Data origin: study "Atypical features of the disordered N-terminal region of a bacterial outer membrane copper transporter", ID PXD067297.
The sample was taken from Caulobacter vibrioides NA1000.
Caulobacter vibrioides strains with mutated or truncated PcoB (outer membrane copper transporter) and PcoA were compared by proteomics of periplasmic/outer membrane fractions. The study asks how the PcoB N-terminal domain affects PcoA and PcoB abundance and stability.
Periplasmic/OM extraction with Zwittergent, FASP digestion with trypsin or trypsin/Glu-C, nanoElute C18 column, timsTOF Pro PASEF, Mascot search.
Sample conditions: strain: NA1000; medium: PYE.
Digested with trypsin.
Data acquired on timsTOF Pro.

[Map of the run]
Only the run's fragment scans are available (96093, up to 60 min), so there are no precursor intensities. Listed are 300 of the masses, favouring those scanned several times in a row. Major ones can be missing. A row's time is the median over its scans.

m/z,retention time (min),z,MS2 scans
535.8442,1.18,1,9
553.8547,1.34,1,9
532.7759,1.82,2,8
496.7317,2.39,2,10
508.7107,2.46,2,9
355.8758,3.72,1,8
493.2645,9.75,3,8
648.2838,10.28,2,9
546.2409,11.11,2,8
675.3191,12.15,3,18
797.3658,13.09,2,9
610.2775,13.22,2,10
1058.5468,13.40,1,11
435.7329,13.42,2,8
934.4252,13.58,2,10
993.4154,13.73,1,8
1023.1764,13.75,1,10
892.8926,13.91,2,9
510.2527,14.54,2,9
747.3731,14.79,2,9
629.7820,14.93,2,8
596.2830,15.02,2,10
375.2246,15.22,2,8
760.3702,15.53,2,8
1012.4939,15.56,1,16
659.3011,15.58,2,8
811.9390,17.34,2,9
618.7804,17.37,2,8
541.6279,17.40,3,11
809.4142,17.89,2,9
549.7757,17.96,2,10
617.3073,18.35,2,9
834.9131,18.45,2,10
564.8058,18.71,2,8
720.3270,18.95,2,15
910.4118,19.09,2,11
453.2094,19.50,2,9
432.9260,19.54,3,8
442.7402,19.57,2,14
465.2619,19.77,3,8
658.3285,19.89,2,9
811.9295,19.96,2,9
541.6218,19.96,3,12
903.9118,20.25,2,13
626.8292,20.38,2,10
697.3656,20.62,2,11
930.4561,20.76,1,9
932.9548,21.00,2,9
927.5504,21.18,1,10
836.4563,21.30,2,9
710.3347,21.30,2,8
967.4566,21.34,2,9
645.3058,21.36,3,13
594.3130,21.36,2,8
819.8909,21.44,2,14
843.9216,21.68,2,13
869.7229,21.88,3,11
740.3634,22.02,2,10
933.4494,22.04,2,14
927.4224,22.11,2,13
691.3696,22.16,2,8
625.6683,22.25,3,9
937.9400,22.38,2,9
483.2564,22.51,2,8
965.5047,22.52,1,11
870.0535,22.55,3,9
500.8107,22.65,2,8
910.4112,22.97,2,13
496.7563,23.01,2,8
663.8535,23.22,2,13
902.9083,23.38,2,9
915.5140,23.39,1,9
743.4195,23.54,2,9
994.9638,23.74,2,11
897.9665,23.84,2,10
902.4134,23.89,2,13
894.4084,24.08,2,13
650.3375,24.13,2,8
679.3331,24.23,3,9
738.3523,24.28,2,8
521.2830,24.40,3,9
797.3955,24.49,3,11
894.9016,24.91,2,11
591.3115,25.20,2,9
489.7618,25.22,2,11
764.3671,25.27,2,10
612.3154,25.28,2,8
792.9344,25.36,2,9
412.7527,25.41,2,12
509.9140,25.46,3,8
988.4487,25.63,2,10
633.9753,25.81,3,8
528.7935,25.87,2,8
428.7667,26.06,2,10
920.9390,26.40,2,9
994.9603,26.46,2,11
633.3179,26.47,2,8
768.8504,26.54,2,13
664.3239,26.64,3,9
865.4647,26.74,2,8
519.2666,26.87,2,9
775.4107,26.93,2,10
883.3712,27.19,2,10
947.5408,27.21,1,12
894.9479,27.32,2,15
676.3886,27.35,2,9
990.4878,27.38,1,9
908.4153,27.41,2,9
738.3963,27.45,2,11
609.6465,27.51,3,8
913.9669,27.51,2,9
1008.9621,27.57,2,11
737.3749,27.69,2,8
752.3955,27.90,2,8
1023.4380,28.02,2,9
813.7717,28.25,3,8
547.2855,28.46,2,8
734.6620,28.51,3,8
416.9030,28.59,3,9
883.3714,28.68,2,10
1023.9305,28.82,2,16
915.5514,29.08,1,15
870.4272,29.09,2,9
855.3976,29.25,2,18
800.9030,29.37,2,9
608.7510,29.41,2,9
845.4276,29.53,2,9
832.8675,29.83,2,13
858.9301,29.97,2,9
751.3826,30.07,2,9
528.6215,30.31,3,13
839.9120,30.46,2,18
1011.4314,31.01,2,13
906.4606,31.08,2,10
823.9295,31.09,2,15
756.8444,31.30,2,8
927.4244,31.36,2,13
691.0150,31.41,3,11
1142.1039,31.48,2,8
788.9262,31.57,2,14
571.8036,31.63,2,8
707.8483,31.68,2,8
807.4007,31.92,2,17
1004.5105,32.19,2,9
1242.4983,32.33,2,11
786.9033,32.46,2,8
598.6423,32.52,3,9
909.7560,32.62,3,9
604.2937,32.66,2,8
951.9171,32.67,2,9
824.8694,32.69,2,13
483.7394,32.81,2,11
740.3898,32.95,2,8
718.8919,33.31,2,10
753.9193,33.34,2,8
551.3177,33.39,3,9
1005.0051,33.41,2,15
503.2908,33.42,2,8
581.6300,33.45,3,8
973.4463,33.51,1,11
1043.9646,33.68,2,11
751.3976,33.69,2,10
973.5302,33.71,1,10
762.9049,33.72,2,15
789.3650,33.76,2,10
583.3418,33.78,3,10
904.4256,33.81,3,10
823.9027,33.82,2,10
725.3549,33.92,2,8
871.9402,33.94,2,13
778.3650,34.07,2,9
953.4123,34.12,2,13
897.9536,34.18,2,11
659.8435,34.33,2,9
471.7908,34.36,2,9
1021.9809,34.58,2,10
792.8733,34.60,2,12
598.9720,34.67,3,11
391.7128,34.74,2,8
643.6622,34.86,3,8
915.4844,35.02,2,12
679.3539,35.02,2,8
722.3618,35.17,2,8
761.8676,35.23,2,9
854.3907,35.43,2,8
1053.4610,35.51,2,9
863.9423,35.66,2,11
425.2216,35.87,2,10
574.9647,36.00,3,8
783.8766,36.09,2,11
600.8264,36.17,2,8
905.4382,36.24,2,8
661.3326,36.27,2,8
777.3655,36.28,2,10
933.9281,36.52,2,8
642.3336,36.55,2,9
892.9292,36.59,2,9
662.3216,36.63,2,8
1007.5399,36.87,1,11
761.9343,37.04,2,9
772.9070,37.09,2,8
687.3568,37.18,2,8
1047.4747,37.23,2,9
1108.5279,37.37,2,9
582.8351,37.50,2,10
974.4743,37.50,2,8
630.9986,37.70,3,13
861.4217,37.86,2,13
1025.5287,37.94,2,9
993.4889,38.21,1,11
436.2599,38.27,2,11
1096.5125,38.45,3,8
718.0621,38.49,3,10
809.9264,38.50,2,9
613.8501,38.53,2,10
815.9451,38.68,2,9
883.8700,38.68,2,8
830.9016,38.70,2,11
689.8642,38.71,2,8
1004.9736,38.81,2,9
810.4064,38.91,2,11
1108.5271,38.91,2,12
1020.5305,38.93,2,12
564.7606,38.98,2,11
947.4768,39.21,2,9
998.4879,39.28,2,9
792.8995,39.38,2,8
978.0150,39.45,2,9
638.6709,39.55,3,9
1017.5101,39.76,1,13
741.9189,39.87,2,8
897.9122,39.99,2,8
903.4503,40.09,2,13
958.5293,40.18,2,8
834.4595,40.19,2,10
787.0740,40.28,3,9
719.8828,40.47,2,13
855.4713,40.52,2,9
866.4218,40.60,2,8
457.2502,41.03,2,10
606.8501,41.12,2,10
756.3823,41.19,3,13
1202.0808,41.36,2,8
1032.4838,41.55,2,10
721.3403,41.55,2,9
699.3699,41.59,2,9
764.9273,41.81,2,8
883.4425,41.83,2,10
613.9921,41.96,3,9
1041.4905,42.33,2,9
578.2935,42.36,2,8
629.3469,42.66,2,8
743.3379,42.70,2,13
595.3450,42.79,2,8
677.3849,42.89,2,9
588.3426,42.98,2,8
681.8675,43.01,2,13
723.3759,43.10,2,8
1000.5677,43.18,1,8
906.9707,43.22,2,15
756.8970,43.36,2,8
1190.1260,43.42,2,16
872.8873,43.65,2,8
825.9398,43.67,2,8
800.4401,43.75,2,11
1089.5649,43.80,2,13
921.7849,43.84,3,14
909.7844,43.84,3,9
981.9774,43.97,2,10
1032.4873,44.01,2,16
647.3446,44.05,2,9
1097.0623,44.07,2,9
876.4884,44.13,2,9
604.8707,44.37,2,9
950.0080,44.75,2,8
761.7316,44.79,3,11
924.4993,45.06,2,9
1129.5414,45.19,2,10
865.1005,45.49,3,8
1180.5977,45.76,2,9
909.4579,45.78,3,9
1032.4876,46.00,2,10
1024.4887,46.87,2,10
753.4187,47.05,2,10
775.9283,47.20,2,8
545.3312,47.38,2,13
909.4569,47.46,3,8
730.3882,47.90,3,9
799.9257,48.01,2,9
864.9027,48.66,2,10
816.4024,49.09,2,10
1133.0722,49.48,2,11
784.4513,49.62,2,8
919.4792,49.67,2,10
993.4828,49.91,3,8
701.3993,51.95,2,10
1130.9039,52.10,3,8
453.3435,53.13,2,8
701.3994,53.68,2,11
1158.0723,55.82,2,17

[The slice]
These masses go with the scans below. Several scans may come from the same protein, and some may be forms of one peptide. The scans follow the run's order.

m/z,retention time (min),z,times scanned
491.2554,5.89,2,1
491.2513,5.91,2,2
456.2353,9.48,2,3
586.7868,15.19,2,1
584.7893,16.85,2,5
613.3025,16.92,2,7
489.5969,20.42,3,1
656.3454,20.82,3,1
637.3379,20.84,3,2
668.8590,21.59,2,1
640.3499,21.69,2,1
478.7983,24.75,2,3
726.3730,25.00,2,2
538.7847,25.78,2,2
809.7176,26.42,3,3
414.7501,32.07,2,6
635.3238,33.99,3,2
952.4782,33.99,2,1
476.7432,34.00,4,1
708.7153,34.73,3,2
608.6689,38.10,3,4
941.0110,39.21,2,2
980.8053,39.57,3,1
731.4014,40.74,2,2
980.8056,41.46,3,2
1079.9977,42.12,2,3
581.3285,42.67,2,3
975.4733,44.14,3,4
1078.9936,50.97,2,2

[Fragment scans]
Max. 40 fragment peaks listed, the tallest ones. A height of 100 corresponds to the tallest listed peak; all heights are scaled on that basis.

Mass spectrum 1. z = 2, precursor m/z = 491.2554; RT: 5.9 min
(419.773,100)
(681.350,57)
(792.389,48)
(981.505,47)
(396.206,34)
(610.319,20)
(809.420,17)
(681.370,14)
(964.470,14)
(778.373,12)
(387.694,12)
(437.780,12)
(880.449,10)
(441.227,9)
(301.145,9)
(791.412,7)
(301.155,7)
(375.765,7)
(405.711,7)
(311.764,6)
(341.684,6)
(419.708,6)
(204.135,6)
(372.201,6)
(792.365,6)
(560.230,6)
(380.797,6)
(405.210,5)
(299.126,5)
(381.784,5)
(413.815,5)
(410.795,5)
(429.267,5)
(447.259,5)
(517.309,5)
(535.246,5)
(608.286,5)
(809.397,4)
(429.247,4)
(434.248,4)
Best candidate: TAQAYKDGK
Confidence: very strong, 99%
Other possibilities: none
Ions assigned: y(2) at 204.135 | b(3) at 301.155 | y(7)-H2O²⁺ at 396.206 | y(7)²⁺ at 405.210 | y(4)-H2O at 429.247 | y(4) at 447.259 | b(5) at 535.246 | y(5) at 610.319 | y(6) at 681.350 | b(7) at 778.373 | y(7)-H2O at 791.412 | y(7)-NH3 at 792.389 | y(7) at 809.420 | y(8) at 880.449 | precursor at 981.505

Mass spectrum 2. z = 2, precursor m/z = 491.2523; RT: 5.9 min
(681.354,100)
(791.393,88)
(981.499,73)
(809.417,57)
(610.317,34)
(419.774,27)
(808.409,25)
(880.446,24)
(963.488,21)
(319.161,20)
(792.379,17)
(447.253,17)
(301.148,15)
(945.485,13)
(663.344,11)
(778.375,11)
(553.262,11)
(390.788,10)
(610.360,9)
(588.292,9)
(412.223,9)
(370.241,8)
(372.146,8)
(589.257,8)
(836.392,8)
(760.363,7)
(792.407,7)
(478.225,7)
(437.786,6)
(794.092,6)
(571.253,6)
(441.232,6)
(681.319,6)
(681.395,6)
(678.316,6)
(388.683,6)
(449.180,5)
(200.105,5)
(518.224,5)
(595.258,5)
The same precursor as scan 1 and at about the same time. Recurring here: that scan's b(3), b(7), y(4), y(5), y(6), y(7) and y(8).
Best candidate: TAQAYKDGK
Confidence: very strong, 99%
Other possibilities: none
Ions assigned: b(3) at 301.148 | y(3) at 319.161 | y(4) at 447.253 | internal AYKD at 478.225 | b(5)-NH3 at 518.224 | y(5) at 610.317 | b(6) at 663.344 | y(6) at 681.354 | b(7)-H2O at 760.363 | b(7) at 778.375 | y(7)-H2O at 791.393 | y(7)-NH3 at 792.379 | y(7) at 809.417 | y(8) at 880.446 | precursor at 981.499

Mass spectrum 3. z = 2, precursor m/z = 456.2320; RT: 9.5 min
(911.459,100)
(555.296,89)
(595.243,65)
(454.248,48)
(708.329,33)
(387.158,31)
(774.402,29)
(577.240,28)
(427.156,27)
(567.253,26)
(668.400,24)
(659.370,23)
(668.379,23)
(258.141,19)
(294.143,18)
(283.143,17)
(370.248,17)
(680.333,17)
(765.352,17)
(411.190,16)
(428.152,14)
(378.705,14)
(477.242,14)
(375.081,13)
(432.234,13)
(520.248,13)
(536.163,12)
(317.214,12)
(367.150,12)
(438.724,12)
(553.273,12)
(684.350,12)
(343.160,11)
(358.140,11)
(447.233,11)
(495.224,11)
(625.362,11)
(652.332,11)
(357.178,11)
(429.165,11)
Best candidate: HDSSPAIGK
Confidence: very strong, 99%
Other possibilities: none
Ions assigned: y(3) at 317.214 | internal SSPA at 343.160 | b(4) at 427.156 | a(6) at 567.253 | b(6)-H2O at 577.240 | b(6) at 595.243 | y(7) at 659.370 | a(7) at 680.333 | b(7) at 708.329 | b(8) at 765.352 | y(8) at 774.402 | precursor at 911.459

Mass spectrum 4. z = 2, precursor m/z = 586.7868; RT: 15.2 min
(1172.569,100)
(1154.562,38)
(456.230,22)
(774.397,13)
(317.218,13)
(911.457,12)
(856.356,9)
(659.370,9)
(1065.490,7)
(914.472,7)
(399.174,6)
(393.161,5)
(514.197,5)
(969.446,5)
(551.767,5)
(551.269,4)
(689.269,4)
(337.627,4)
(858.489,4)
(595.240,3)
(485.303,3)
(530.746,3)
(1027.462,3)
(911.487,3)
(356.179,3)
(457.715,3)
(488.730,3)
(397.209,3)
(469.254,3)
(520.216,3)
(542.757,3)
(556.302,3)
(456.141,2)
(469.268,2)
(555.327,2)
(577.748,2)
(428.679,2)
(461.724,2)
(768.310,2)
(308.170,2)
Relative to scan 3, the neutral mass is about 261.11 Da heavier. Recurring here: scan 3's y(3), y(7) and y(8). Shifted by that mass: scan 3's b(6) to 856.356 (b(8) here), b(7) to 969.446 (b(9) here).
Best candidate: AW[+3.9949]HDSSPAIGK
Confidence: strong, 90%
Other possibilities: none
Ions assigned: y(3) at 317.218 | b(7)²⁺ at 393.161 | b(3) at 399.174 | b(8)²⁺ at 428.679 | y(9)²⁺ at 456.230 | y(5) at 485.303 | b(4) at 514.197 | y(10)-NH3²⁺ at 542.757 | y(10)²⁺ at 551.269 | y(10)²⁺ isotope at 551.767 | y(7) at 659.370 | y(8) at 774.397 | b(8) at 856.356 | y(9) at 911.457 | b(9) at 969.446 | precursor at 1172.569

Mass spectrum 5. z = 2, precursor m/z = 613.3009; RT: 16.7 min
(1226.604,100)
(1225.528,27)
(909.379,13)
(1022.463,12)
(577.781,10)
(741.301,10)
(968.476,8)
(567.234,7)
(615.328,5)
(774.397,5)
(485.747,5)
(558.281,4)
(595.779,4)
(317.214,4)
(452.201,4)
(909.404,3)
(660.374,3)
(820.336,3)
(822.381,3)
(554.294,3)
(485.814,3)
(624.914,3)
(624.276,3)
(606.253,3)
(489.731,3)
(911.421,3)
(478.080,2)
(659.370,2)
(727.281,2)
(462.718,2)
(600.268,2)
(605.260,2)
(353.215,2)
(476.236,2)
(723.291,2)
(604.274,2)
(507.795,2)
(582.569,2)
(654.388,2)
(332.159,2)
Against scan 4, the neutral mass is about 53.03 Da heavier. Recurring here: scan 4's y(3), y(7) and y(8). Moved by the same mass, divided by the ion's charge: scan 4's b(3) to 452.201, b(4) to 567.234, b(8) to 909.379, b(9) to 1022.463, y(10)²⁺ to 577.781.
Best candidate: AWH[+57.0215]DSSPAIGK
Confidence: strong, 90%
Other possibilities: none
Ions assigned: y(3) at 317.214 | b(3) at 452.201 | y(9)-NH3²⁺ at 476.236 | b(4) at 567.234 | y(10)²⁺ at 577.781 | y(7) at 659.370 | b(6)-H2O at 723.291 | b(6) at 741.301 | y(8) at 774.397 | b(7)-H2O at 820.336 | b(8) at 909.379 | y(9) at 968.476 | b(9) at 1022.463

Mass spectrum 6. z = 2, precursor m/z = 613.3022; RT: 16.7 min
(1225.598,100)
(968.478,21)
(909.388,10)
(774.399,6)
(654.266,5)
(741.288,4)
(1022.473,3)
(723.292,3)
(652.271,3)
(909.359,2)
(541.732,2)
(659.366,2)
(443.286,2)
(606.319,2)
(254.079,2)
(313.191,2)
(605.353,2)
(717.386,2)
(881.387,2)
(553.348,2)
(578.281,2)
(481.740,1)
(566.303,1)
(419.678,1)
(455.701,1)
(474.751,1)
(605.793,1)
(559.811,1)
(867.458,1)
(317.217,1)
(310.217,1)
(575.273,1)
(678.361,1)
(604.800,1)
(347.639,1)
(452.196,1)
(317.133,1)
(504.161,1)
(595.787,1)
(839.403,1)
Same precursor as scan 5 and at about the same time. Shared peaks include that scan's b(3), b(6), b(8), b(9), y(3), y(7), y(8) and y(9).
Best candidate: AWH[+57.0215]DSSPAIGK
Confidence: strong, 90%
Other possibilities: none
Ions assigned: y(3) at 317.217 | b(7)²⁺ at 419.678 | b(3) at 452.196 | precursor-NH3²⁺ at 604.800 | b(5) at 654.266 | y(7) at 659.366 | b(6)-H2O at 723.292 | b(6) at 741.288 | y(8) at 774.399 | a(8) at 881.387 | b(8) at 909.388 | y(9) at 968.478 | b(9) at 1022.473 | precursor at 1225.598

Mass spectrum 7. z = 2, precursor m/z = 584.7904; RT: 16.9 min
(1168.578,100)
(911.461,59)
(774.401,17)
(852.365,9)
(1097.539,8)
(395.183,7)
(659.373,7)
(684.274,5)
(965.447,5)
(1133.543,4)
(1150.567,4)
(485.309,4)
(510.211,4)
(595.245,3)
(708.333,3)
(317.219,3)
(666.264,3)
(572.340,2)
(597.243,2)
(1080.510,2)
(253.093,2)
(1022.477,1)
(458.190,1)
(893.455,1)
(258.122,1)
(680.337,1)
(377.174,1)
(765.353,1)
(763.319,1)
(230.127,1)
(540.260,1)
Relative to scan 5, the neutral mass is about 57.02 Da lighter. Shared peaks include that scan's y(3), y(7) and y(8). Moved by the same mass: scan 5's b(3) to 395.183, b(4) to 510.211, b(6) to 684.274, b(8) to 852.365, b(9) to 965.447.
Best candidate: AWHDSSPAIGK
Confidence: very strong, 99%
Other possibilities: none
Ions assigned: a(2) at 230.127 | internal HD at 253.093 | b(2) at 258.122 | y(3) at 317.219 | b(3)-H2O at 377.174 | b(3) at 395.183 | y(5) at 485.309 | b(4) at 510.211 | y(6) at 572.340 | b(5) at 597.243 | y(7) at 659.373 | b(6)-H2O at 666.264 | b(6) at 684.274 | b(7)-H2O at 763.319 | y(8) at 774.401 | b(8) at 852.365 | y(9)-H2O at 893.455 | y(9) at 911.461 | b(9) at 965.447 | b(10) at 1022.477 | y(10)-NH3 at 1080.510 | y(10) at 1097.539 | precursor at 1168.578

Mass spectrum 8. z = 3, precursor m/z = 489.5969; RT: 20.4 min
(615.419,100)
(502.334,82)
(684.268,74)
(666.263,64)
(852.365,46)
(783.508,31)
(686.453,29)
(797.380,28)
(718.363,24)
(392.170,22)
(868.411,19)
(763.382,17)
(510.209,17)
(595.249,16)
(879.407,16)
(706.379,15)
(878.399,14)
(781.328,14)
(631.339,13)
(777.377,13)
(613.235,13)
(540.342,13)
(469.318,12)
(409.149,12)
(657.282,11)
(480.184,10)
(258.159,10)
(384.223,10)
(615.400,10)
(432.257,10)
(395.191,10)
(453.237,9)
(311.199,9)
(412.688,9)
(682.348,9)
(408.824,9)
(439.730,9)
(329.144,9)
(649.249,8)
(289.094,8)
Best candidate: AWHDSSPAIGK[+57.0215]IK
Confidence: very weak, 35%
Other possibilities: none
Ions assigned: y(4) at 502.334 | b(4) at 510.209 | y(5) at 615.419 | b(6)-H2O at 666.263 | b(6) at 684.268 | y(6) at 686.453 | b(7) at 781.328 | y(7) at 783.508 | b(8) at 852.365

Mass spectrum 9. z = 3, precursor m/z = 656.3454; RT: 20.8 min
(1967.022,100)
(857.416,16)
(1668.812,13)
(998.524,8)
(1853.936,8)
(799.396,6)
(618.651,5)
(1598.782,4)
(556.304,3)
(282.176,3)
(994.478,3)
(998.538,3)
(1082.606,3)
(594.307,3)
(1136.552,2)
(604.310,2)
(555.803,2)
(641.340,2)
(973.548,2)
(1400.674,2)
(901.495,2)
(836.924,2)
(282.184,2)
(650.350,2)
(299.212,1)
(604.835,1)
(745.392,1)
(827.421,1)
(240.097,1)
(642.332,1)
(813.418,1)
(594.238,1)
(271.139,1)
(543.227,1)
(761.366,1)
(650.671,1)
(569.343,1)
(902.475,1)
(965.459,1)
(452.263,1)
Best candidate: IK[+57.0215]AAQYVAAHPGEVC[+57.0215]PAK
Confidence: very weak, 35%
Other possibilities: none
Ions assigned: internal AAQ at 271.139 | b(2)-NH3 at 282.184 | b(2) at 299.212 | internal PGEVC[+57.0215] at 543.227 | b(10)²⁺ at 555.803 | b(5) at 569.343 | y(17)³⁺ at 618.651 | precursor-H2O³⁺ at 650.350 | precursor-NH3³⁺ at 650.671 | y(15)²⁺ at 799.396 | y(8) at 857.416 | b(9) at 973.548 | y(9) at 994.478 | y(11) at 1136.552 | y(16) at 1668.812 | y(17) at 1853.936 | precursor at 1967.022

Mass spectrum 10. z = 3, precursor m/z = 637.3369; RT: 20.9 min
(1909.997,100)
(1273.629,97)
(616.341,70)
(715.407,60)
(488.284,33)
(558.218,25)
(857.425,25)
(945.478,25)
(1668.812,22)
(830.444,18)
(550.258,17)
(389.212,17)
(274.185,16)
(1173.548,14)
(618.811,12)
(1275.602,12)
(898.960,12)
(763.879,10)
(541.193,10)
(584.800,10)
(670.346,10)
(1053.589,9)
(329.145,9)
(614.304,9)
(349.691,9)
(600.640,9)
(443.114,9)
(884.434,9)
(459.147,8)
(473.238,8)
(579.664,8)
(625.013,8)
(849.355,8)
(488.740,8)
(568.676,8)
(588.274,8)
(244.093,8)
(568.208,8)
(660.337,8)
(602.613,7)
Best candidate: IKAAQYVAAHPGEVC[+57.0215]PAK
Confidence: weak, 60%
Other possibilities: none
Ions assigned: y(9)-H2O²⁺ at 488.740 | b(13)-NH3²⁺ at 660.337 | y(14)²⁺ at 763.879 | y(8) at 857.425 | y(17)²⁺ at 898.960 | b(10) at 1053.589 | y(16) at 1668.812 | precursor at 1909.997
Likely co-fragmented peptide: VGGDNDVQVDVR, 2+, precursor 636.81. Ions: b(4) at 329.145 | y(4) at 488.284 | b(6) at 558.218 | y(5) at 616.341 | y(7) at 830.444 | y(11) at 1173.548

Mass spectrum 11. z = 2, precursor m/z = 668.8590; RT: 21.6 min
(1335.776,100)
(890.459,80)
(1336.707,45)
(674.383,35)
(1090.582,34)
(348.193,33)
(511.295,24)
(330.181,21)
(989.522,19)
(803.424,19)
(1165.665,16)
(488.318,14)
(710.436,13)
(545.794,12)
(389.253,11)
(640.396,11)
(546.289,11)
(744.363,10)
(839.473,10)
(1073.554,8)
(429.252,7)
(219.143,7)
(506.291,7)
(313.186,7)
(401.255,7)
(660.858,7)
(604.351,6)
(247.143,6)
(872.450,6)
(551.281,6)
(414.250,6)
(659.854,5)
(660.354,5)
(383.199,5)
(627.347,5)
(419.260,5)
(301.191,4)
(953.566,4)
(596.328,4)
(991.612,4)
Best candidate: FVTVSEADVK[+57.0215]GK
Confidence: moderate, 65%
Other possibilities: FVTVSEADVKGK[+57.0215], very weak, 5%
Ions assigned (best match): b(2) at 247.143 | b(3)-H2O at 330.181 | b(3) at 348.193 | y(3) at 389.253 | b(4)-H2O at 429.252 | y(4) at 488.318 | y(10)²⁺ at 545.794 | precursor-H2O²⁺ at 659.854 | precursor-NH3²⁺ at 660.354 | precursor-NH3²⁺ isotope at 660.858 | y(6) at 674.383 | y(7) at 803.424 | y(8)-H2O at 872.450 | y(8) at 890.459 | y(9) at 989.522 | y(10)-NH3 at 1073.554 | y(10) at 1090.582 | precursor at 1336.707

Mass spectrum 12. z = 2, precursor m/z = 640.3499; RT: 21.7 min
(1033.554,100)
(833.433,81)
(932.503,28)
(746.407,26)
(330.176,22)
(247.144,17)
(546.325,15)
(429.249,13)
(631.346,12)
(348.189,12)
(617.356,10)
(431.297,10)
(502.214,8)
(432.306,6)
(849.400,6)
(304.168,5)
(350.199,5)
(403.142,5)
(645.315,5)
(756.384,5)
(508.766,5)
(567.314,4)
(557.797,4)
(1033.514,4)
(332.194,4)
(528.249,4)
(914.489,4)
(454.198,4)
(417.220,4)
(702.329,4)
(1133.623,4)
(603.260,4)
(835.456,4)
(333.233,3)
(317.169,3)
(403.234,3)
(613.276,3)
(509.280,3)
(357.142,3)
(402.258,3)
Best candidate: FVTVSEADVKGK
Confidence: very strong, 99%
Other possibilities: none
Ions assigned: b(2) at 247.144 | b(3)-H2O at 330.176 | b(3) at 348.189 | internal SEAD at 403.142 | y(8)²⁺ at 417.220 | b(4)-H2O at 429.249 | y(4) at 431.297 | y(10)-NH3²⁺ at 508.766 | y(5) at 546.325 | y(6) at 617.356 | precursor-H2O²⁺ at 631.346 | b(6)-H2O at 645.315 | y(7) at 746.407 | y(8) at 833.433 | b(8) at 849.400 | y(9)-H2O at 914.489 | y(9) at 932.503 | y(10) at 1033.554

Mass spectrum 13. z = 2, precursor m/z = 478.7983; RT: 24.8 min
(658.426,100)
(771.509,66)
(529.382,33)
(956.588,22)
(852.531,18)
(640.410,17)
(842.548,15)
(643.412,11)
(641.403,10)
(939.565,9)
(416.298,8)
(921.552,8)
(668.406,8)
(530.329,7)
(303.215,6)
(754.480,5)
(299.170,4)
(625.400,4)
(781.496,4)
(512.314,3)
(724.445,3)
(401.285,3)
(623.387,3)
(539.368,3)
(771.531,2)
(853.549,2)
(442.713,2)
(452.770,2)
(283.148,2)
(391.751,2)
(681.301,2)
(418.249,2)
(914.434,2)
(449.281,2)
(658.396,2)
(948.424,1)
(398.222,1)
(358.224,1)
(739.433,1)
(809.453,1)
Best candidate: NAIELLRK
Confidence: very strong, 99%
Other possibilities: none
Ions assigned: b(3) at 299.170 | y(2) at 303.215 | y(3) at 416.298 | y(4) at 529.382 | y(5)-H2O at 640.410 | y(5)-NH3 at 641.403 | y(5) at 658.426 | y(6)-NH3 at 754.480 | y(6) at 771.509 | y(7) at 842.548 | precursor at 956.588

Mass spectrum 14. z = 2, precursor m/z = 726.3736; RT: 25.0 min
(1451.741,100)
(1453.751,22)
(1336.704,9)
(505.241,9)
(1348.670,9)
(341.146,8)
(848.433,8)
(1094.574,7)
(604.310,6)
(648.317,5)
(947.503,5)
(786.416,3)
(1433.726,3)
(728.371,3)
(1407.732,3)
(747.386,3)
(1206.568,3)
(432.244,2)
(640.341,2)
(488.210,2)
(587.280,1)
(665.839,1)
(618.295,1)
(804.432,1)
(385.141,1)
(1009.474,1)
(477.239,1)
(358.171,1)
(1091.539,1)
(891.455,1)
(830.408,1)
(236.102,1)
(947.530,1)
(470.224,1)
Best candidate: DGK[+57.0215]FVTVSEADVK
Confidence: moderate, 70%
Other possibilities: none
Ions assigned: b(3)-NH3 at 341.146 | b(3) at 358.171 | y(4) at 432.244 | b(4)-NH3 at 488.210 | b(4) at 505.241 | b(5)-NH3 at 587.280 | b(5) at 604.310 | y(11)²⁺ at 640.341 | y(6) at 648.317 | y(7) at 747.386 | b(7)-H2O at 786.416 | b(7) at 804.432 | y(8) at 848.433 | b(8) at 891.455 | y(9) at 947.503 | b(10) at 1091.539 | y(10) at 1094.574 | b(11) at 1206.568 | y(12) at 1336.704 | precursor at 1451.741

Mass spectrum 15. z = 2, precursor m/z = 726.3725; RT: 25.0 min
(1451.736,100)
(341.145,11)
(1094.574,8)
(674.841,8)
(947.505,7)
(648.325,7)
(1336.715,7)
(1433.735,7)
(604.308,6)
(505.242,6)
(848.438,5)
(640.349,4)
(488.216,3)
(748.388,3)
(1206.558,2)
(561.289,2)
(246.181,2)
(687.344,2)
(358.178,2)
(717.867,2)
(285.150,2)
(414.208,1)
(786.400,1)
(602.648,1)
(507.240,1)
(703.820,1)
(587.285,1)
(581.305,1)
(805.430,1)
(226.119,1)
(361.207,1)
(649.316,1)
Best candidate: DGK[+57.0215]FVTVSEADVK
Confidence: moderate, 70%
Other possibilities: none
Ions assigned: y(2) at 246.181 | b(3)-NH3 at 341.145 | y(3) at 361.207 | b(4)-NH3 at 488.216 | b(4) at 505.242 | y(5) at 561.289 | b(5)-NH3 at 587.285 | b(5) at 604.308 | y(11)²⁺ at 640.349 | y(6) at 648.325 | b(6)-H2O at 687.344 | precursor-NH3²⁺ at 717.867 | y(8) at 848.438 | y(9) at 947.505 | y(10) at 1094.574 | b(11) at 1206.558 | y(12) at 1336.715 | precursor at 1451.736

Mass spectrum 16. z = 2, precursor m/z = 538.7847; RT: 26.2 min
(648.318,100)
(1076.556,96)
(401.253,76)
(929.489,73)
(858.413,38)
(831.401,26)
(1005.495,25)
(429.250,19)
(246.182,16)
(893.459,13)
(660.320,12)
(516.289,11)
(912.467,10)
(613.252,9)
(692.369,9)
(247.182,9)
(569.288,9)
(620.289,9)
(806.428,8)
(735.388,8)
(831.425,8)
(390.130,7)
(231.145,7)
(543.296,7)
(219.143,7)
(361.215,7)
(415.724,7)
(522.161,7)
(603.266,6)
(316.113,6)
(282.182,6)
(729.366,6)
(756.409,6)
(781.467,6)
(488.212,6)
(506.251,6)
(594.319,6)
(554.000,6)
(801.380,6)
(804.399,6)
Best candidate: FVT[-18.0106]VSEADVK
Confidence: strong, 85%
Other possibilities: none
Ions assigned: y(2) at 246.182 | internal VT[-18.0106]V at 282.182 | y(3) at 361.215 | y(8)²⁺ at 415.724 | b(4) at 429.250 | b(5) at 516.289 | y(6) at 648.318 | y(7)-H2O at 729.366 | b(8) at 831.401 | y(9)-NH3 at 912.467 | y(9) at 929.489

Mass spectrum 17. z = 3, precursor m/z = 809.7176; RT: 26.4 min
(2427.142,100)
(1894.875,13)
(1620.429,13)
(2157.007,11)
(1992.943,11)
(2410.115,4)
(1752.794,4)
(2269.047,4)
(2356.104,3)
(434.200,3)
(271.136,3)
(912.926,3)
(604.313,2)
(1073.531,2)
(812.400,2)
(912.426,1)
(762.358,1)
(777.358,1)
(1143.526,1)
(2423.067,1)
Best candidate: AAQYVAAHPGEVC[+57.0215]PAKWEEGEK
Confidence: strong, 90%
Other possibilities: none
Ions assigned: b(3) at 271.136 | b(4) at 434.200 | b(6) at 604.313 | y(20)³⁺ at 762.358 | b(8) at 812.400 | y(16)²⁺ at 912.426 | y(16)²⁺ isotope at 912.926 | y(9) at 1073.531 | y(15) at 1752.794 | y(17) at 1894.875 | y(19) at 2157.007 | y(21) at 2356.104 | precursor at 2427.142

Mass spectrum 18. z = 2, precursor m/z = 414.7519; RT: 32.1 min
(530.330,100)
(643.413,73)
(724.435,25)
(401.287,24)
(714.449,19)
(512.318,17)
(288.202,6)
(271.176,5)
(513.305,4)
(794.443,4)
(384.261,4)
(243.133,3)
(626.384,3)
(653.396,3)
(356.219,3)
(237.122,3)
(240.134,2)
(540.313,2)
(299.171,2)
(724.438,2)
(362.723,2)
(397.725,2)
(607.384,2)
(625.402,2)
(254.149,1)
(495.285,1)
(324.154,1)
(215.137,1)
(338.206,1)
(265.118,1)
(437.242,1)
Against scan 13, this peptide measures about 128.09 Da lighter. Shared peaks include scan 13's b(3). Moved by the same mass: scan 13's y(3) to 288.202 (y(2) here), y(4) to 401.287 (y(3) here), y(5) to 530.330 (y(4) here), y(6) to 643.413 (y(5) here), y(7) to 714.449 (y(6) here).
Best candidate: NAIELLR
Confidence: very strong, 99%
Other possibilities: none
Ions assigned: internal IE-CO at 215.137 | internal IE at 243.133 | a(3) at 271.176 | y(2) at 288.202 | b(3) at 299.171 | internal IEL-H2O at 338.206 | internal IEL at 356.219 | y(3)-NH3 at 384.261 | y(3) at 401.287 | y(4)-H2O at 512.318 | y(4)-NH3 at 513.305 | y(4) at 530.330 | y(5)-H2O at 625.402 | y(5)-NH3 at 626.384 | y(5) at 643.413 | y(6) at 714.449

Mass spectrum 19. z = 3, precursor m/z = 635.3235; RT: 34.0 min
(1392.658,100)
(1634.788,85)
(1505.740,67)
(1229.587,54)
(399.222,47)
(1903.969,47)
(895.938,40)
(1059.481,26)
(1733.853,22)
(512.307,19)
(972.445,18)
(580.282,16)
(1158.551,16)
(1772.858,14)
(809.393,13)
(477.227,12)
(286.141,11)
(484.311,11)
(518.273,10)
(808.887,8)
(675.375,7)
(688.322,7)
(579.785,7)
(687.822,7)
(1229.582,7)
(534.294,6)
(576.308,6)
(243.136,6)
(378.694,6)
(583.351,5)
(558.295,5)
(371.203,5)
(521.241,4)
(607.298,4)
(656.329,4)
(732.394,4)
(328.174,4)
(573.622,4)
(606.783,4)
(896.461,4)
Best candidate: LGVEIYAVSTDTHFSHK
Confidence: very strong, 99%
Other possibilities: none
Ions assigned: internal EI at 243.136 | internal GVE at 286.141 | y(5)²⁺ at 328.174 | y(3) at 371.203 | y(6)²⁺ at 378.694 | b(4) at 399.222 | a(5) at 484.311 | b(5) at 512.307 | y(4) at 518.273 | y(9)-H2O²⁺ at 521.241 | y(10)²⁺ at 579.785 | y(11)-NH3²⁺ at 606.783 | b(6) at 675.375 | y(12)-H2O²⁺ at 687.822 | y(12)-NH3²⁺ at 688.322 | y(14)-H2O²⁺ at 808.887 | y(14)-NH3²⁺ at 809.393 | y(16)²⁺ at 895.938 | y(8) at 972.445 | y(9) at 1059.481 | y(10) at 1158.551 | y(11) at 1229.587 | y(12) at 1392.658 | y(13) at 1505.740 | y(14) at 1634.788 | y(15) at 1733.853 | y(16)-H2O at 1772.858

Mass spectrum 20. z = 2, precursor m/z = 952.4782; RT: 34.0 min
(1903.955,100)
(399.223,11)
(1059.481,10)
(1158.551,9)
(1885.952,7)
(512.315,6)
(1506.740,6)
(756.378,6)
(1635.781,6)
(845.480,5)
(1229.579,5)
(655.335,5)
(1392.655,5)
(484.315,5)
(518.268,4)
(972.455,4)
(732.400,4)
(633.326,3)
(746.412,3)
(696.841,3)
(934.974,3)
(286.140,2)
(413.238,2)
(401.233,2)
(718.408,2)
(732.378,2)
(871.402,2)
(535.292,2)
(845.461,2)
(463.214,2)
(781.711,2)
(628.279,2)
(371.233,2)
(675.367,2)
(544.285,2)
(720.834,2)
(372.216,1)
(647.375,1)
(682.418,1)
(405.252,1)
Same neutral mass as scan 19, in a different charge state and at about the same time. The peaks in common include scan 19's b(5), b(6), y(4), y(8), y(9), y(10), y(11) and y(12).
Best candidate: LGVEIYAVSTDTHFSHK
Confidence: very strong, 99%
Other possibilities: none
Ions assigned: internal GVE at 286.140 | b(4) at 399.223 | a(5) at 484.315 | b(5) at 512.315 | y(4) at 518.268 | a(6) at 647.375 | y(5) at 655.335 | b(6) at 675.367 | y(12)²⁺ at 696.841 | a(7) at 718.408 | b(7) at 746.412 | y(6) at 756.378 | b(8) at 845.480 | y(7) at 871.402 | y(8) at 972.455 | y(9) at 1059.481 | y(10) at 1158.551 | y(11) at 1229.579 | y(12) at 1392.655 | precursor at 1903.955

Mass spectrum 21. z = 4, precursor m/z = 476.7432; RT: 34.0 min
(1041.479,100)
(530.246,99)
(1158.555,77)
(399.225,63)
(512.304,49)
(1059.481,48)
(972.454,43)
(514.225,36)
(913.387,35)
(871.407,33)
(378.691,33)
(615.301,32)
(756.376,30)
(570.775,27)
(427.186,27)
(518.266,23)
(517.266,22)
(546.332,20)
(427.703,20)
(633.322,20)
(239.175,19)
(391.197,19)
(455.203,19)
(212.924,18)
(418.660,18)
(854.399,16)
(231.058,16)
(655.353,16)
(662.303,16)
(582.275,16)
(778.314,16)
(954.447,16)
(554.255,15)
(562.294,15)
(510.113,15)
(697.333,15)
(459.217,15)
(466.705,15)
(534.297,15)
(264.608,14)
Same neutral mass as scan 20, at another charge and at about the same time. The peaks in common include scan 20's b(4), b(5), y(4), y(6), y(7), y(8), y(9) and y(10).
Best candidate: LGVEIYAVSTDTHFSHK
Confidence: very strong, 99%
Other possibilities: none
Ions assigned: y(6)²⁺ at 378.691 | b(4) at 399.225 | b(5) at 512.304 | y(4) at 518.266 | y(9)²⁺ at 530.246 | y(10)-H2O²⁺ at 570.775 | y(11)²⁺ at 615.301 | y(6) at 756.376 | y(7) at 871.407 | y(8)-H2O at 954.447 | y(8) at 972.454 | y(9)-H2O at 1041.479 | y(9) at 1059.481 | y(10) at 1158.555

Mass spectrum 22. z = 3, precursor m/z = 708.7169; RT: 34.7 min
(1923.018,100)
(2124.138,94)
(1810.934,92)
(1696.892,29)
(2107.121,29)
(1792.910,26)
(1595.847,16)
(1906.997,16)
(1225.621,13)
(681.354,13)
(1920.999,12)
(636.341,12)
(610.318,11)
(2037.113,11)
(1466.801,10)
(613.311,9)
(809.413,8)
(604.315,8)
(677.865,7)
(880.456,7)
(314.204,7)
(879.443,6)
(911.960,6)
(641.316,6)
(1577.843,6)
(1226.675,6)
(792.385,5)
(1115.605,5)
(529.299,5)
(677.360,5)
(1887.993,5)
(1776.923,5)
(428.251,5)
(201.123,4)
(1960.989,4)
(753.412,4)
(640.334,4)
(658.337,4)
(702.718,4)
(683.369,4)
Against scan 1, the neutral mass is about 1142.63 Da heavier. Recurring here: scan 1's y(5), y(6), y(7) and y(8). Moved by the same mass: that scan's b(7) to 1920.999 (b(17) here).
Best candidate: SLINTEIKPFTAQAYKDGK
Confidence: very strong, 99%
Other possibilities: none
Ions assigned: b(2) at 201.123 | b(3) at 314.204 | b(4) at 428.251 | b(5) at 529.299 | y(11)-H2O²⁺ at 604.315 | y(5) at 610.318 | y(11)²⁺ at 613.311 | b(6)-H2O at 640.334 | b(6)-NH3 at 641.316 | b(6) at 658.337 | y(12)²⁺ at 677.360 | y(12)²⁺ isotope at 677.865 | y(6) at 681.354 | precursor-H2O³⁺ at 702.718 | b(7)-H2O at 753.412 | y(7)-NH3 at 792.385 | y(7) at 809.413 | y(8) at 880.456 | y(11) at 1225.621 | b(11)-H2O at 1226.675 | y(13) at 1466.801 | y(14)-H2O at 1577.843 | y(14) at 1595.847 | y(15) at 1696.892 | y(16)-H2O at 1792.910 | y(16) at 1810.934 | y(17)-NH3 at 1906.997 | b(17) at 1920.999 | b(18)-NH3 at 1960.989 | y(18) at 2037.113 | precursor at 2124.138

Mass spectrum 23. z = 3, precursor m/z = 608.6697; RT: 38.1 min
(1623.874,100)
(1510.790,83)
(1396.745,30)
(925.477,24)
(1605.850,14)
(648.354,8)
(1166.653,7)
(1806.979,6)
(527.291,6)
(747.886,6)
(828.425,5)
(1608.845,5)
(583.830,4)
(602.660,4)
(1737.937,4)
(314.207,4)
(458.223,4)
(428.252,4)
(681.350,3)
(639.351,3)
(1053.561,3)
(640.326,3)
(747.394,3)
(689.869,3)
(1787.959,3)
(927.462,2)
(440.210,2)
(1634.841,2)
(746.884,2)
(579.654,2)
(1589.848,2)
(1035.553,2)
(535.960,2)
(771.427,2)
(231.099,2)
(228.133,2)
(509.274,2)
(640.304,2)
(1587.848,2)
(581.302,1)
Relative to scan 22, the neutral mass is about 300.14 Da lighter. Recurring here: scan 22's b(3) and b(4). Shifted by that mass, divided by the ion's charge: scan 22's y(7) to 509.274 (y(4) here), y(11) to 925.477 (y(8) here), y(12)²⁺ to 527.291 (y(9)²⁺ here), y(13) to 1166.653 (y(10) here), y(15) to 1396.745 (y(12) here).
Best candidate: SLINTEIKPFTAQAYK
Confidence: very strong, 99%
Other possibilities: none
Ions assigned: internal IN at 228.133 | internal TE at 231.099 | b(3) at 314.207 | b(4) at 428.252 | internal INTE at 458.223 | y(4) at 509.274 | y(9)²⁺ at 527.291 | y(15)³⁺ at 579.654 | y(10)²⁺ at 583.830 | precursor-H2O³⁺ at 602.660 | y(11)-H2O²⁺ at 639.351 | b(6)-H2O at 640.326 | y(11)²⁺ at 648.354 | y(6) at 681.350 | y(12)-H2O²⁺ at 689.869 | y(13)-H2O²⁺ at 746.884 | y(13)-NH3²⁺ at 747.394 | b(7) at 771.427 | y(7) at 828.425 | y(8) at 925.477 | y(9)-H2O at 1035.553 | y(9) at 1053.561 | y(10) at 1166.653 | y(12) at 1396.745 | y(13) at 1510.790 | y(14)-H2O at 1605.850 | y(14) at 1623.874

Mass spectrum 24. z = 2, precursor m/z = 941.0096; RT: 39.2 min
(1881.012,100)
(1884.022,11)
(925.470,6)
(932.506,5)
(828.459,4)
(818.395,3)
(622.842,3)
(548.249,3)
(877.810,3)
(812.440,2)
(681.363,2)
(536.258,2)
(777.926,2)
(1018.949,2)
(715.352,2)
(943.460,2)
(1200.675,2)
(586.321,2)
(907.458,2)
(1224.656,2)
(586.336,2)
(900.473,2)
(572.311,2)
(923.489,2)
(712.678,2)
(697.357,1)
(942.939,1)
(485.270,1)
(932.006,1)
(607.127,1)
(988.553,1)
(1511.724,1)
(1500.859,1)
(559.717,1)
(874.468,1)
Best candidate: [+57.0215]-SLINTEIKPFTAQAYK
Confidence: weak, 40%
Other possibilities: none
Ions assigned: b(4) at 485.270 | b(5) at 586.321 | y(6) at 681.363 | b(6)-H2O at 697.357 | b(6) at 715.352 | b(14)-NH3²⁺ at 777.926 | y(14)²⁺ at 812.440 | b(7) at 828.459 | y(8)-H2O at 907.458 | y(8) at 925.470 | precursor-H2O²⁺ at 932.006 | precursor-NH3²⁺ at 932.506 | b(10) at 1200.675 | precursor at 1881.012

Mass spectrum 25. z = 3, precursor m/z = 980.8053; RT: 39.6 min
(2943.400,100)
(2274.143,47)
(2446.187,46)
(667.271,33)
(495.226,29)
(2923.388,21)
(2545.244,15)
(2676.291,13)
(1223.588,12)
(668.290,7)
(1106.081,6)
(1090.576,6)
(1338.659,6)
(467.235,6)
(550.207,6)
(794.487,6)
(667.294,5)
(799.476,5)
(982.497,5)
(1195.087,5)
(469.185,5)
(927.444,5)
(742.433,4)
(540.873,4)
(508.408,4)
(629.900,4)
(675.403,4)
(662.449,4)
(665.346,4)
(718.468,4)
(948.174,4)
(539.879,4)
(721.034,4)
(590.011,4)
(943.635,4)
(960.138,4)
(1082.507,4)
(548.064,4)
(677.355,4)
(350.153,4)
Best candidate: YTMVGDPSGQVTNNFEIM[+15.9949]RPGVGLADR
Confidence: weak, 60%
Other possibilities: none
Ions assigned: a(4) at 467.235 | b(4) at 495.226 | y(12)²⁺ at 665.346 | b(6) at 667.271 | y(22)²⁺ at 1195.087 | y(23)²⁺ at 1223.588 | y(25)²⁺ at 1338.659 | y(21) at 2274.143 | y(23) at 2446.187 | y(24) at 2545.244 | y(25) at 2676.291

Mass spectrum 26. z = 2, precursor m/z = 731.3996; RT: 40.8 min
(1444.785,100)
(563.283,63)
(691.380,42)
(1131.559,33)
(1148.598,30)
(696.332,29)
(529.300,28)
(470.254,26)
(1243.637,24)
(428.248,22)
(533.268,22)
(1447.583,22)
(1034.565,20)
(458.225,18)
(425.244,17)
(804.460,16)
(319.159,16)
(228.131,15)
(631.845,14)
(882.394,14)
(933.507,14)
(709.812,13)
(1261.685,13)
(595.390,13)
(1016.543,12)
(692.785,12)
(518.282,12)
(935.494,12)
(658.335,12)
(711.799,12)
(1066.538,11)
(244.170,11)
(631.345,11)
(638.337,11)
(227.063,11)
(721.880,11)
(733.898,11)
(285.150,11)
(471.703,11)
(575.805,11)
Relative to scan 23, the neutral mass is about 362.20 Da lighter. The peaks in common include scan 23's b(4). Shifted by that mass: scan 23's y(8) to 563.283 (y(5) here), y(10) to 804.460 (y(7) here), y(12) to 1034.565 (y(9) here), y(13) to 1148.598 (y(10) here), y(14) to 1261.685 (y(11) here).
Best candidate: SLINTEIKPFTAQ
Confidence: very strong, 99%
Other possibilities: none
Ions assigned: y(3) at 319.159 | b(4) at 428.248 | internal INTE at 458.225 | b(5) at 529.300 | y(5) at 563.283 | y(11)²⁺ at 631.345 | y(11)²⁺ isotope at 631.845 | b(6) at 658.335 | y(6) at 691.380 | y(7) at 804.460 | y(8) at 933.507 | y(9)-H2O at 1016.543 | y(9) at 1034.565 | y(10)-NH3 at 1131.559 | y(10) at 1148.598 | y(11) at 1261.685

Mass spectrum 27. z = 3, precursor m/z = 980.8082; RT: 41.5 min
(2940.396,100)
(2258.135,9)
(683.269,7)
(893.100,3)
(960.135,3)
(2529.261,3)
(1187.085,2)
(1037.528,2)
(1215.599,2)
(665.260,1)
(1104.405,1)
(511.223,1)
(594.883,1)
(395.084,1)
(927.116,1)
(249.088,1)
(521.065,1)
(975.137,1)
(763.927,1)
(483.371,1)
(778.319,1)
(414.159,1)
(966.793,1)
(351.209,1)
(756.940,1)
Best candidate: YTM[+15.9949]VGDPSGQVTNNFEIMRPGVGLADR
Confidence: weak, 60%
Other possibilities: none
Ions assigned: b(4) at 511.223 | b(6)-H2O at 665.260 | b(6) at 683.269 | precursor-NH3³⁺ at 975.137 | y(19)²⁺ at 1037.528 | y(22)²⁺ at 1187.085 | y(23)²⁺ at 1215.599 | y(21) at 2258.135 | y(24) at 2529.261 | precursor at 2940.396

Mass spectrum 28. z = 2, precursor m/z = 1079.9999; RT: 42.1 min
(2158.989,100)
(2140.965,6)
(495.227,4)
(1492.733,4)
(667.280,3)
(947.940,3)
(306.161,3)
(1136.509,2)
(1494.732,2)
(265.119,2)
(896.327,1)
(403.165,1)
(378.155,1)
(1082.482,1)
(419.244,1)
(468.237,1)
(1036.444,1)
Best candidate: YTMVGDPSGQVTNNFEIMR
Confidence: strong, 90%
Other possibilities: none
Ions assigned: b(2) at 265.119 | y(2) at 306.161 | b(3)-H2O at 378.155 | y(3) at 419.244 | b(4) at 495.227 | b(6) at 667.280 | y(17)²⁺ at 947.940 | b(10) at 1036.444 | y(13) at 1492.733 | precursor at 2158.989

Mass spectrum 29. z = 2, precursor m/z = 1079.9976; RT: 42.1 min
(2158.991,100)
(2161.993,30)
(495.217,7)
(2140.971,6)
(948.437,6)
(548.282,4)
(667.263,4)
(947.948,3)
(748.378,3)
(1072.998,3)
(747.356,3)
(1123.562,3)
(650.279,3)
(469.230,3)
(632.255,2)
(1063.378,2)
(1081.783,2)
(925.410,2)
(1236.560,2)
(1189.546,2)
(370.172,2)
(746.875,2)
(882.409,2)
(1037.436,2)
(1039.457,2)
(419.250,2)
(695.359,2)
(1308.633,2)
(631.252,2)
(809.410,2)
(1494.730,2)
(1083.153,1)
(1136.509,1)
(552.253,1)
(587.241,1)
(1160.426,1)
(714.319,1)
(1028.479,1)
The same precursor as scan 28 and at about the same time. Shared peaks include scan 28's b(6), y(3) and y(17)²⁺.
Best candidate: YTMVGDPSGQVTNNFEIMR
Confidence: strong, 90%
Other possibilities: none
Ions assigned: y(3) at 419.250 | y(4) at 548.282 | b(5) at 552.253 | b(6) at 667.263 | y(5) at 695.359 | y(13)²⁺ at 746.875 | y(6) at 809.410 | y(16)²⁺ at 882.409 | y(17)²⁺ at 947.948 | y(9) at 1123.562 | b(12) at 1236.560 | y(11) at 1308.633 | precursor at 2158.991

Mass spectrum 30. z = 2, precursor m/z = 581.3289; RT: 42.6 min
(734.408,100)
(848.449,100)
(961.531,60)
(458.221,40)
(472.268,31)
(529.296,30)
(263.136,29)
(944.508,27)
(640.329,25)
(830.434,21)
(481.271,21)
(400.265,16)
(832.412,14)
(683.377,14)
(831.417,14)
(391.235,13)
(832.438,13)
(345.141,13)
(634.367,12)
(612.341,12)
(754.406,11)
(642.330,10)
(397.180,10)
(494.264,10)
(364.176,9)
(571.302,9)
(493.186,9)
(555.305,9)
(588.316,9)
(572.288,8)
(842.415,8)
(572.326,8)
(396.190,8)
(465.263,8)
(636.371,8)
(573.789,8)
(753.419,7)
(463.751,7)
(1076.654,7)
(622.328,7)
Compared with scan 26, this peptide measures about 300.14 Da lighter. Shared peaks include scan 26's b(5). Moved by the same mass: scan 26's y(5) to 263.136 (y(2) here), y(6) to 391.235 (y(3) here), y(9) to 734.408 (y(6) here), y(10) to 848.449 (y(7) here), y(11) to 961.531 (y(8) here).
Best candidate: SLINTEIKPF
Confidence: very strong, 99%
Other possibilities: none
Ions assigned: y(2) at 263.136 | internal NTE at 345.141 | y(3) at 391.235 | internal INTE at 458.221 | y(8)-H2O²⁺ at 472.268 | y(8)²⁺ at 481.271 | b(5) at 529.296 | precursor-H2O²⁺ at 572.326 | b(6)-H2O at 640.329 | y(6) at 734.408 | b(7)-H2O at 753.419 | b(7)-NH3 at 754.406 | y(7)-H2O at 830.434 | y(7)-NH3 at 831.417 | y(7) at 848.449 | y(8)-NH3 at 944.508 | y(8) at 961.531

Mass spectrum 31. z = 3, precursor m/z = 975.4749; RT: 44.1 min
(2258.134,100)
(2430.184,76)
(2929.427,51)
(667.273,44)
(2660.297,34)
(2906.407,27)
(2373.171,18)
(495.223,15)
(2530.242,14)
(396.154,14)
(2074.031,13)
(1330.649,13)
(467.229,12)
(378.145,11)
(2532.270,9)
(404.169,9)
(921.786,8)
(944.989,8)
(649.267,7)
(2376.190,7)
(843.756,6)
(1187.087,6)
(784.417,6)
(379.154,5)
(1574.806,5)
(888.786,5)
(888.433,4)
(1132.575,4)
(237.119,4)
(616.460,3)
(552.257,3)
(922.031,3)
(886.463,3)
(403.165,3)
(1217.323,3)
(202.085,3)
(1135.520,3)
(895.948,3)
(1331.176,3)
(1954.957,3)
Against scan 28, this peptide measures about 765.42 Da heavier. The peaks in common include that scan's b(4) and b(6). Moved by the same mass, divided by the ion's charge: scan 28's y(13) to 2258.134 (y(21) here), y(17)²⁺ to 1330.649 (y(25)²⁺ here).
Best candidate: YTMVGDPSGQVTNNFEIMRPGVGLADR
Confidence: strong, 90%
Other possibilities: none
Ions assigned: a(2) at 237.119 | b(3)-H2O at 378.145 | b(3) at 396.154 | internal MVGD at 403.165 | a(4) at 467.229 | b(4) at 495.223 | b(5) at 552.257 | b(6)-H2O at 649.267 | b(6) at 667.273 | y(8) at 784.417 | y(24)³⁺ at 843.756 | y(16)-H2O²⁺ at 886.463 | y(17)²⁺ at 944.989 | b(11) at 1135.520 | y(22)²⁺ at 1187.087 | y(25)²⁺ at 1330.649 | y(14) at 1574.806 | y(19) at 2074.031 | y(21) at 2258.134 | y(22) at 2373.171 | y(23) at 2430.184 | y(25) at 2660.297

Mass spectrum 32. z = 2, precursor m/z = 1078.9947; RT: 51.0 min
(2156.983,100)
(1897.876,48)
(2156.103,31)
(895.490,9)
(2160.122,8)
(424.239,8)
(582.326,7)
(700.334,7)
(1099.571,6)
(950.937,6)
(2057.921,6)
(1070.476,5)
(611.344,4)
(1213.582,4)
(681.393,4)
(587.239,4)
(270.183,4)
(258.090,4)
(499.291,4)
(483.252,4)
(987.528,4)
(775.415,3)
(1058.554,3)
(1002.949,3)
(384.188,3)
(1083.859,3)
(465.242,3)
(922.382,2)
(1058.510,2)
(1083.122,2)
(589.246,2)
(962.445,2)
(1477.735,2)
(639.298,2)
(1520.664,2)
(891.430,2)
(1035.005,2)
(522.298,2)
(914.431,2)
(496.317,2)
Best candidate: VC[+57.0215]PTELEDLADNYDVFTR
Confidence: strong, 85%
Other possibilities: none
Ions assigned: y(4) at 522.298 | b(5) at 587.239 | b(6) at 700.334 | y(7) at 914.431 | precursor-NH3²⁺ at 1070.476 | y(10) at 1213.582 | b(13) at 1520.664 | y(16) at 1897.876 | y(17) at 2057.921 | precursor at 2156.983

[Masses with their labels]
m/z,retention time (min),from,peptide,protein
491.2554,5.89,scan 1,TAQAYKDGK,Alkyl hydroperoxide reductase C (A0A0H3CDP2)
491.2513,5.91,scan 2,TAQAYKDGK,Alkyl hydroperoxide reductase C (A0A0H3CDP2)
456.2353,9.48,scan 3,HDSSPAIGK,Alkyl hydroperoxide reductase C (A0A0H3CDP2)
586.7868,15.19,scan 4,AW[+3.9949]HDSSPAIGK,Alkyl hydroperoxide reductase C (A0A0H3CDP2)
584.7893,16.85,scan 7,AWHDSSPAIGK,Alkyl hydroperoxide reductase C (A0A0H3CDP2)
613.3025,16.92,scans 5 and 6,AWH[+57.0215]DSSPAIGK,Alkyl hydroperoxide reductase C (A0A0H3CDP2)
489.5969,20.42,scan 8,AWHDSSPAIGK[+57.0215]IK (only a guess),"Alkyl hydroperoxide reductase C (A0A0H3CDP2), if the peptide is right"
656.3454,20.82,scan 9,IK[+57.0215]AAQYVAAHPGEVC[+57.0215]PAK (only a guess),"Alkyl hydroperoxide reductase C (A0A0H3CDP2), if the peptide is right"
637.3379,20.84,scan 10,IKAAQYVAAHPGEVC[+57.0215]PAK (uncertain),"Alkyl hydroperoxide reductase C (A0A0H3CDP2), if the peptide is right"
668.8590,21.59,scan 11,FVTVSEADVK[+57.0215]GK (uncertain),"Alkyl hydroperoxide reductase C (A0A0H3CDP2), if the peptide is right"
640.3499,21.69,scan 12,FVTVSEADVKGK,Alkyl hydroperoxide reductase C (A0A0H3CDP2)
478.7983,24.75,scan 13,NAIELLRK,Alkyl hydroperoxide reductase C (A0A0H3CDP2)
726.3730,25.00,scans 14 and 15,DGK[+57.0215]FVTVSEADVK (uncertain),"Alkyl hydroperoxide reductase C (A0A0H3CDP2), if the peptide is right"
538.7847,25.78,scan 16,FVT[-18.0106]VSEADVK,Alkyl hydroperoxide reductase C (A0A0H3CDP2)
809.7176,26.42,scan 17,AAQYVAAHPGEVC[+57.0215]PAKWEEGEK,Alkyl hydroperoxide reductase C (A0A0H3CDP2)
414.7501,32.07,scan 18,NAIELLR,Alkyl hydroperoxide reductase C (A0A0H3CDP2)
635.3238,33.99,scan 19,LGVEIYAVSTDTHFSHK,Alkyl hydroperoxide reductase C (A0A0H3CDP2)
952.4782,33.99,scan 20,LGVEIYAVSTDTHFSHK,Alkyl hydroperoxide reductase C (A0A0H3CDP2)
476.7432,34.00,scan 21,LGVEIYAVSTDTHFSHK,Alkyl hydroperoxide reductase C (A0A0H3CDP2)
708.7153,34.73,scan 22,SLINTEIKPFTAQAYKDGK,Alkyl hydroperoxide reductase C (A0A0H3CDP2)
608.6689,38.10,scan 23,SLINTEIKPFTAQAYK,Alkyl hydroperoxide reductase C (A0A0H3CDP2)
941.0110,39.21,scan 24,[+57.0215]-SLINTEIKPFTAQAYK (only a guess),"Alkyl hydroperoxide reductase C (A0A0H3CDP2), if the peptide is right"
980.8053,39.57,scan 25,YTMVGDPSGQVTNNFEIM[+15.9949]RPGVGLADR (uncertain),"Alkyl hydroperoxide reductase C (A0A0H3CDP2), if the peptide is right"
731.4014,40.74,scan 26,SLINTEIKPFTAQ,Alkyl hydroperoxide reductase C (A0A0H3CDP2)
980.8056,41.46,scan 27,YTM[+15.9949]VGDPSGQVTNNFEIMRPGVGLADR (uncertain),"Alkyl hydroperoxide reductase C (A0A0H3CDP2), if the peptide is right"
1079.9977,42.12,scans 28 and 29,YTMVGDPSGQVTNNFEIMR,Alkyl hydroperoxide reductase C (A0A0H3CDP2)
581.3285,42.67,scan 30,SLINTEIKPF,Alkyl hydroperoxide reductase C (A0A0H3CDP2)
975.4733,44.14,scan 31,YTMVGDPSGQVTNNFEIMRPGVGLADR,Alkyl hydroperoxide reductase C (A0A0H3CDP2)
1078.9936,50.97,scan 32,VC[+57.0215]PTELEDLADNYDVFTR,Alkyl hydroperoxide reductase C (A0A0H3CDP2)

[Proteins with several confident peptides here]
- Scans 1, 2, 3, 4, 5, 6, 7, 12, 13, 16, 17, 18, 19, 20, 21, 22, 23, 26, 28, 29, 30, 31 and 32: 16 peptides of Alkyl hydroperoxide reductase C (CCNA_03012, A0A0H3CDP2). These scans cover residues 2-32, 46-91, 94-120, 144-151 and 154-175 of its 187 residues. Scans 8, 9, 10, 11, 14, 15, 24, 25 and 27 may belong here too.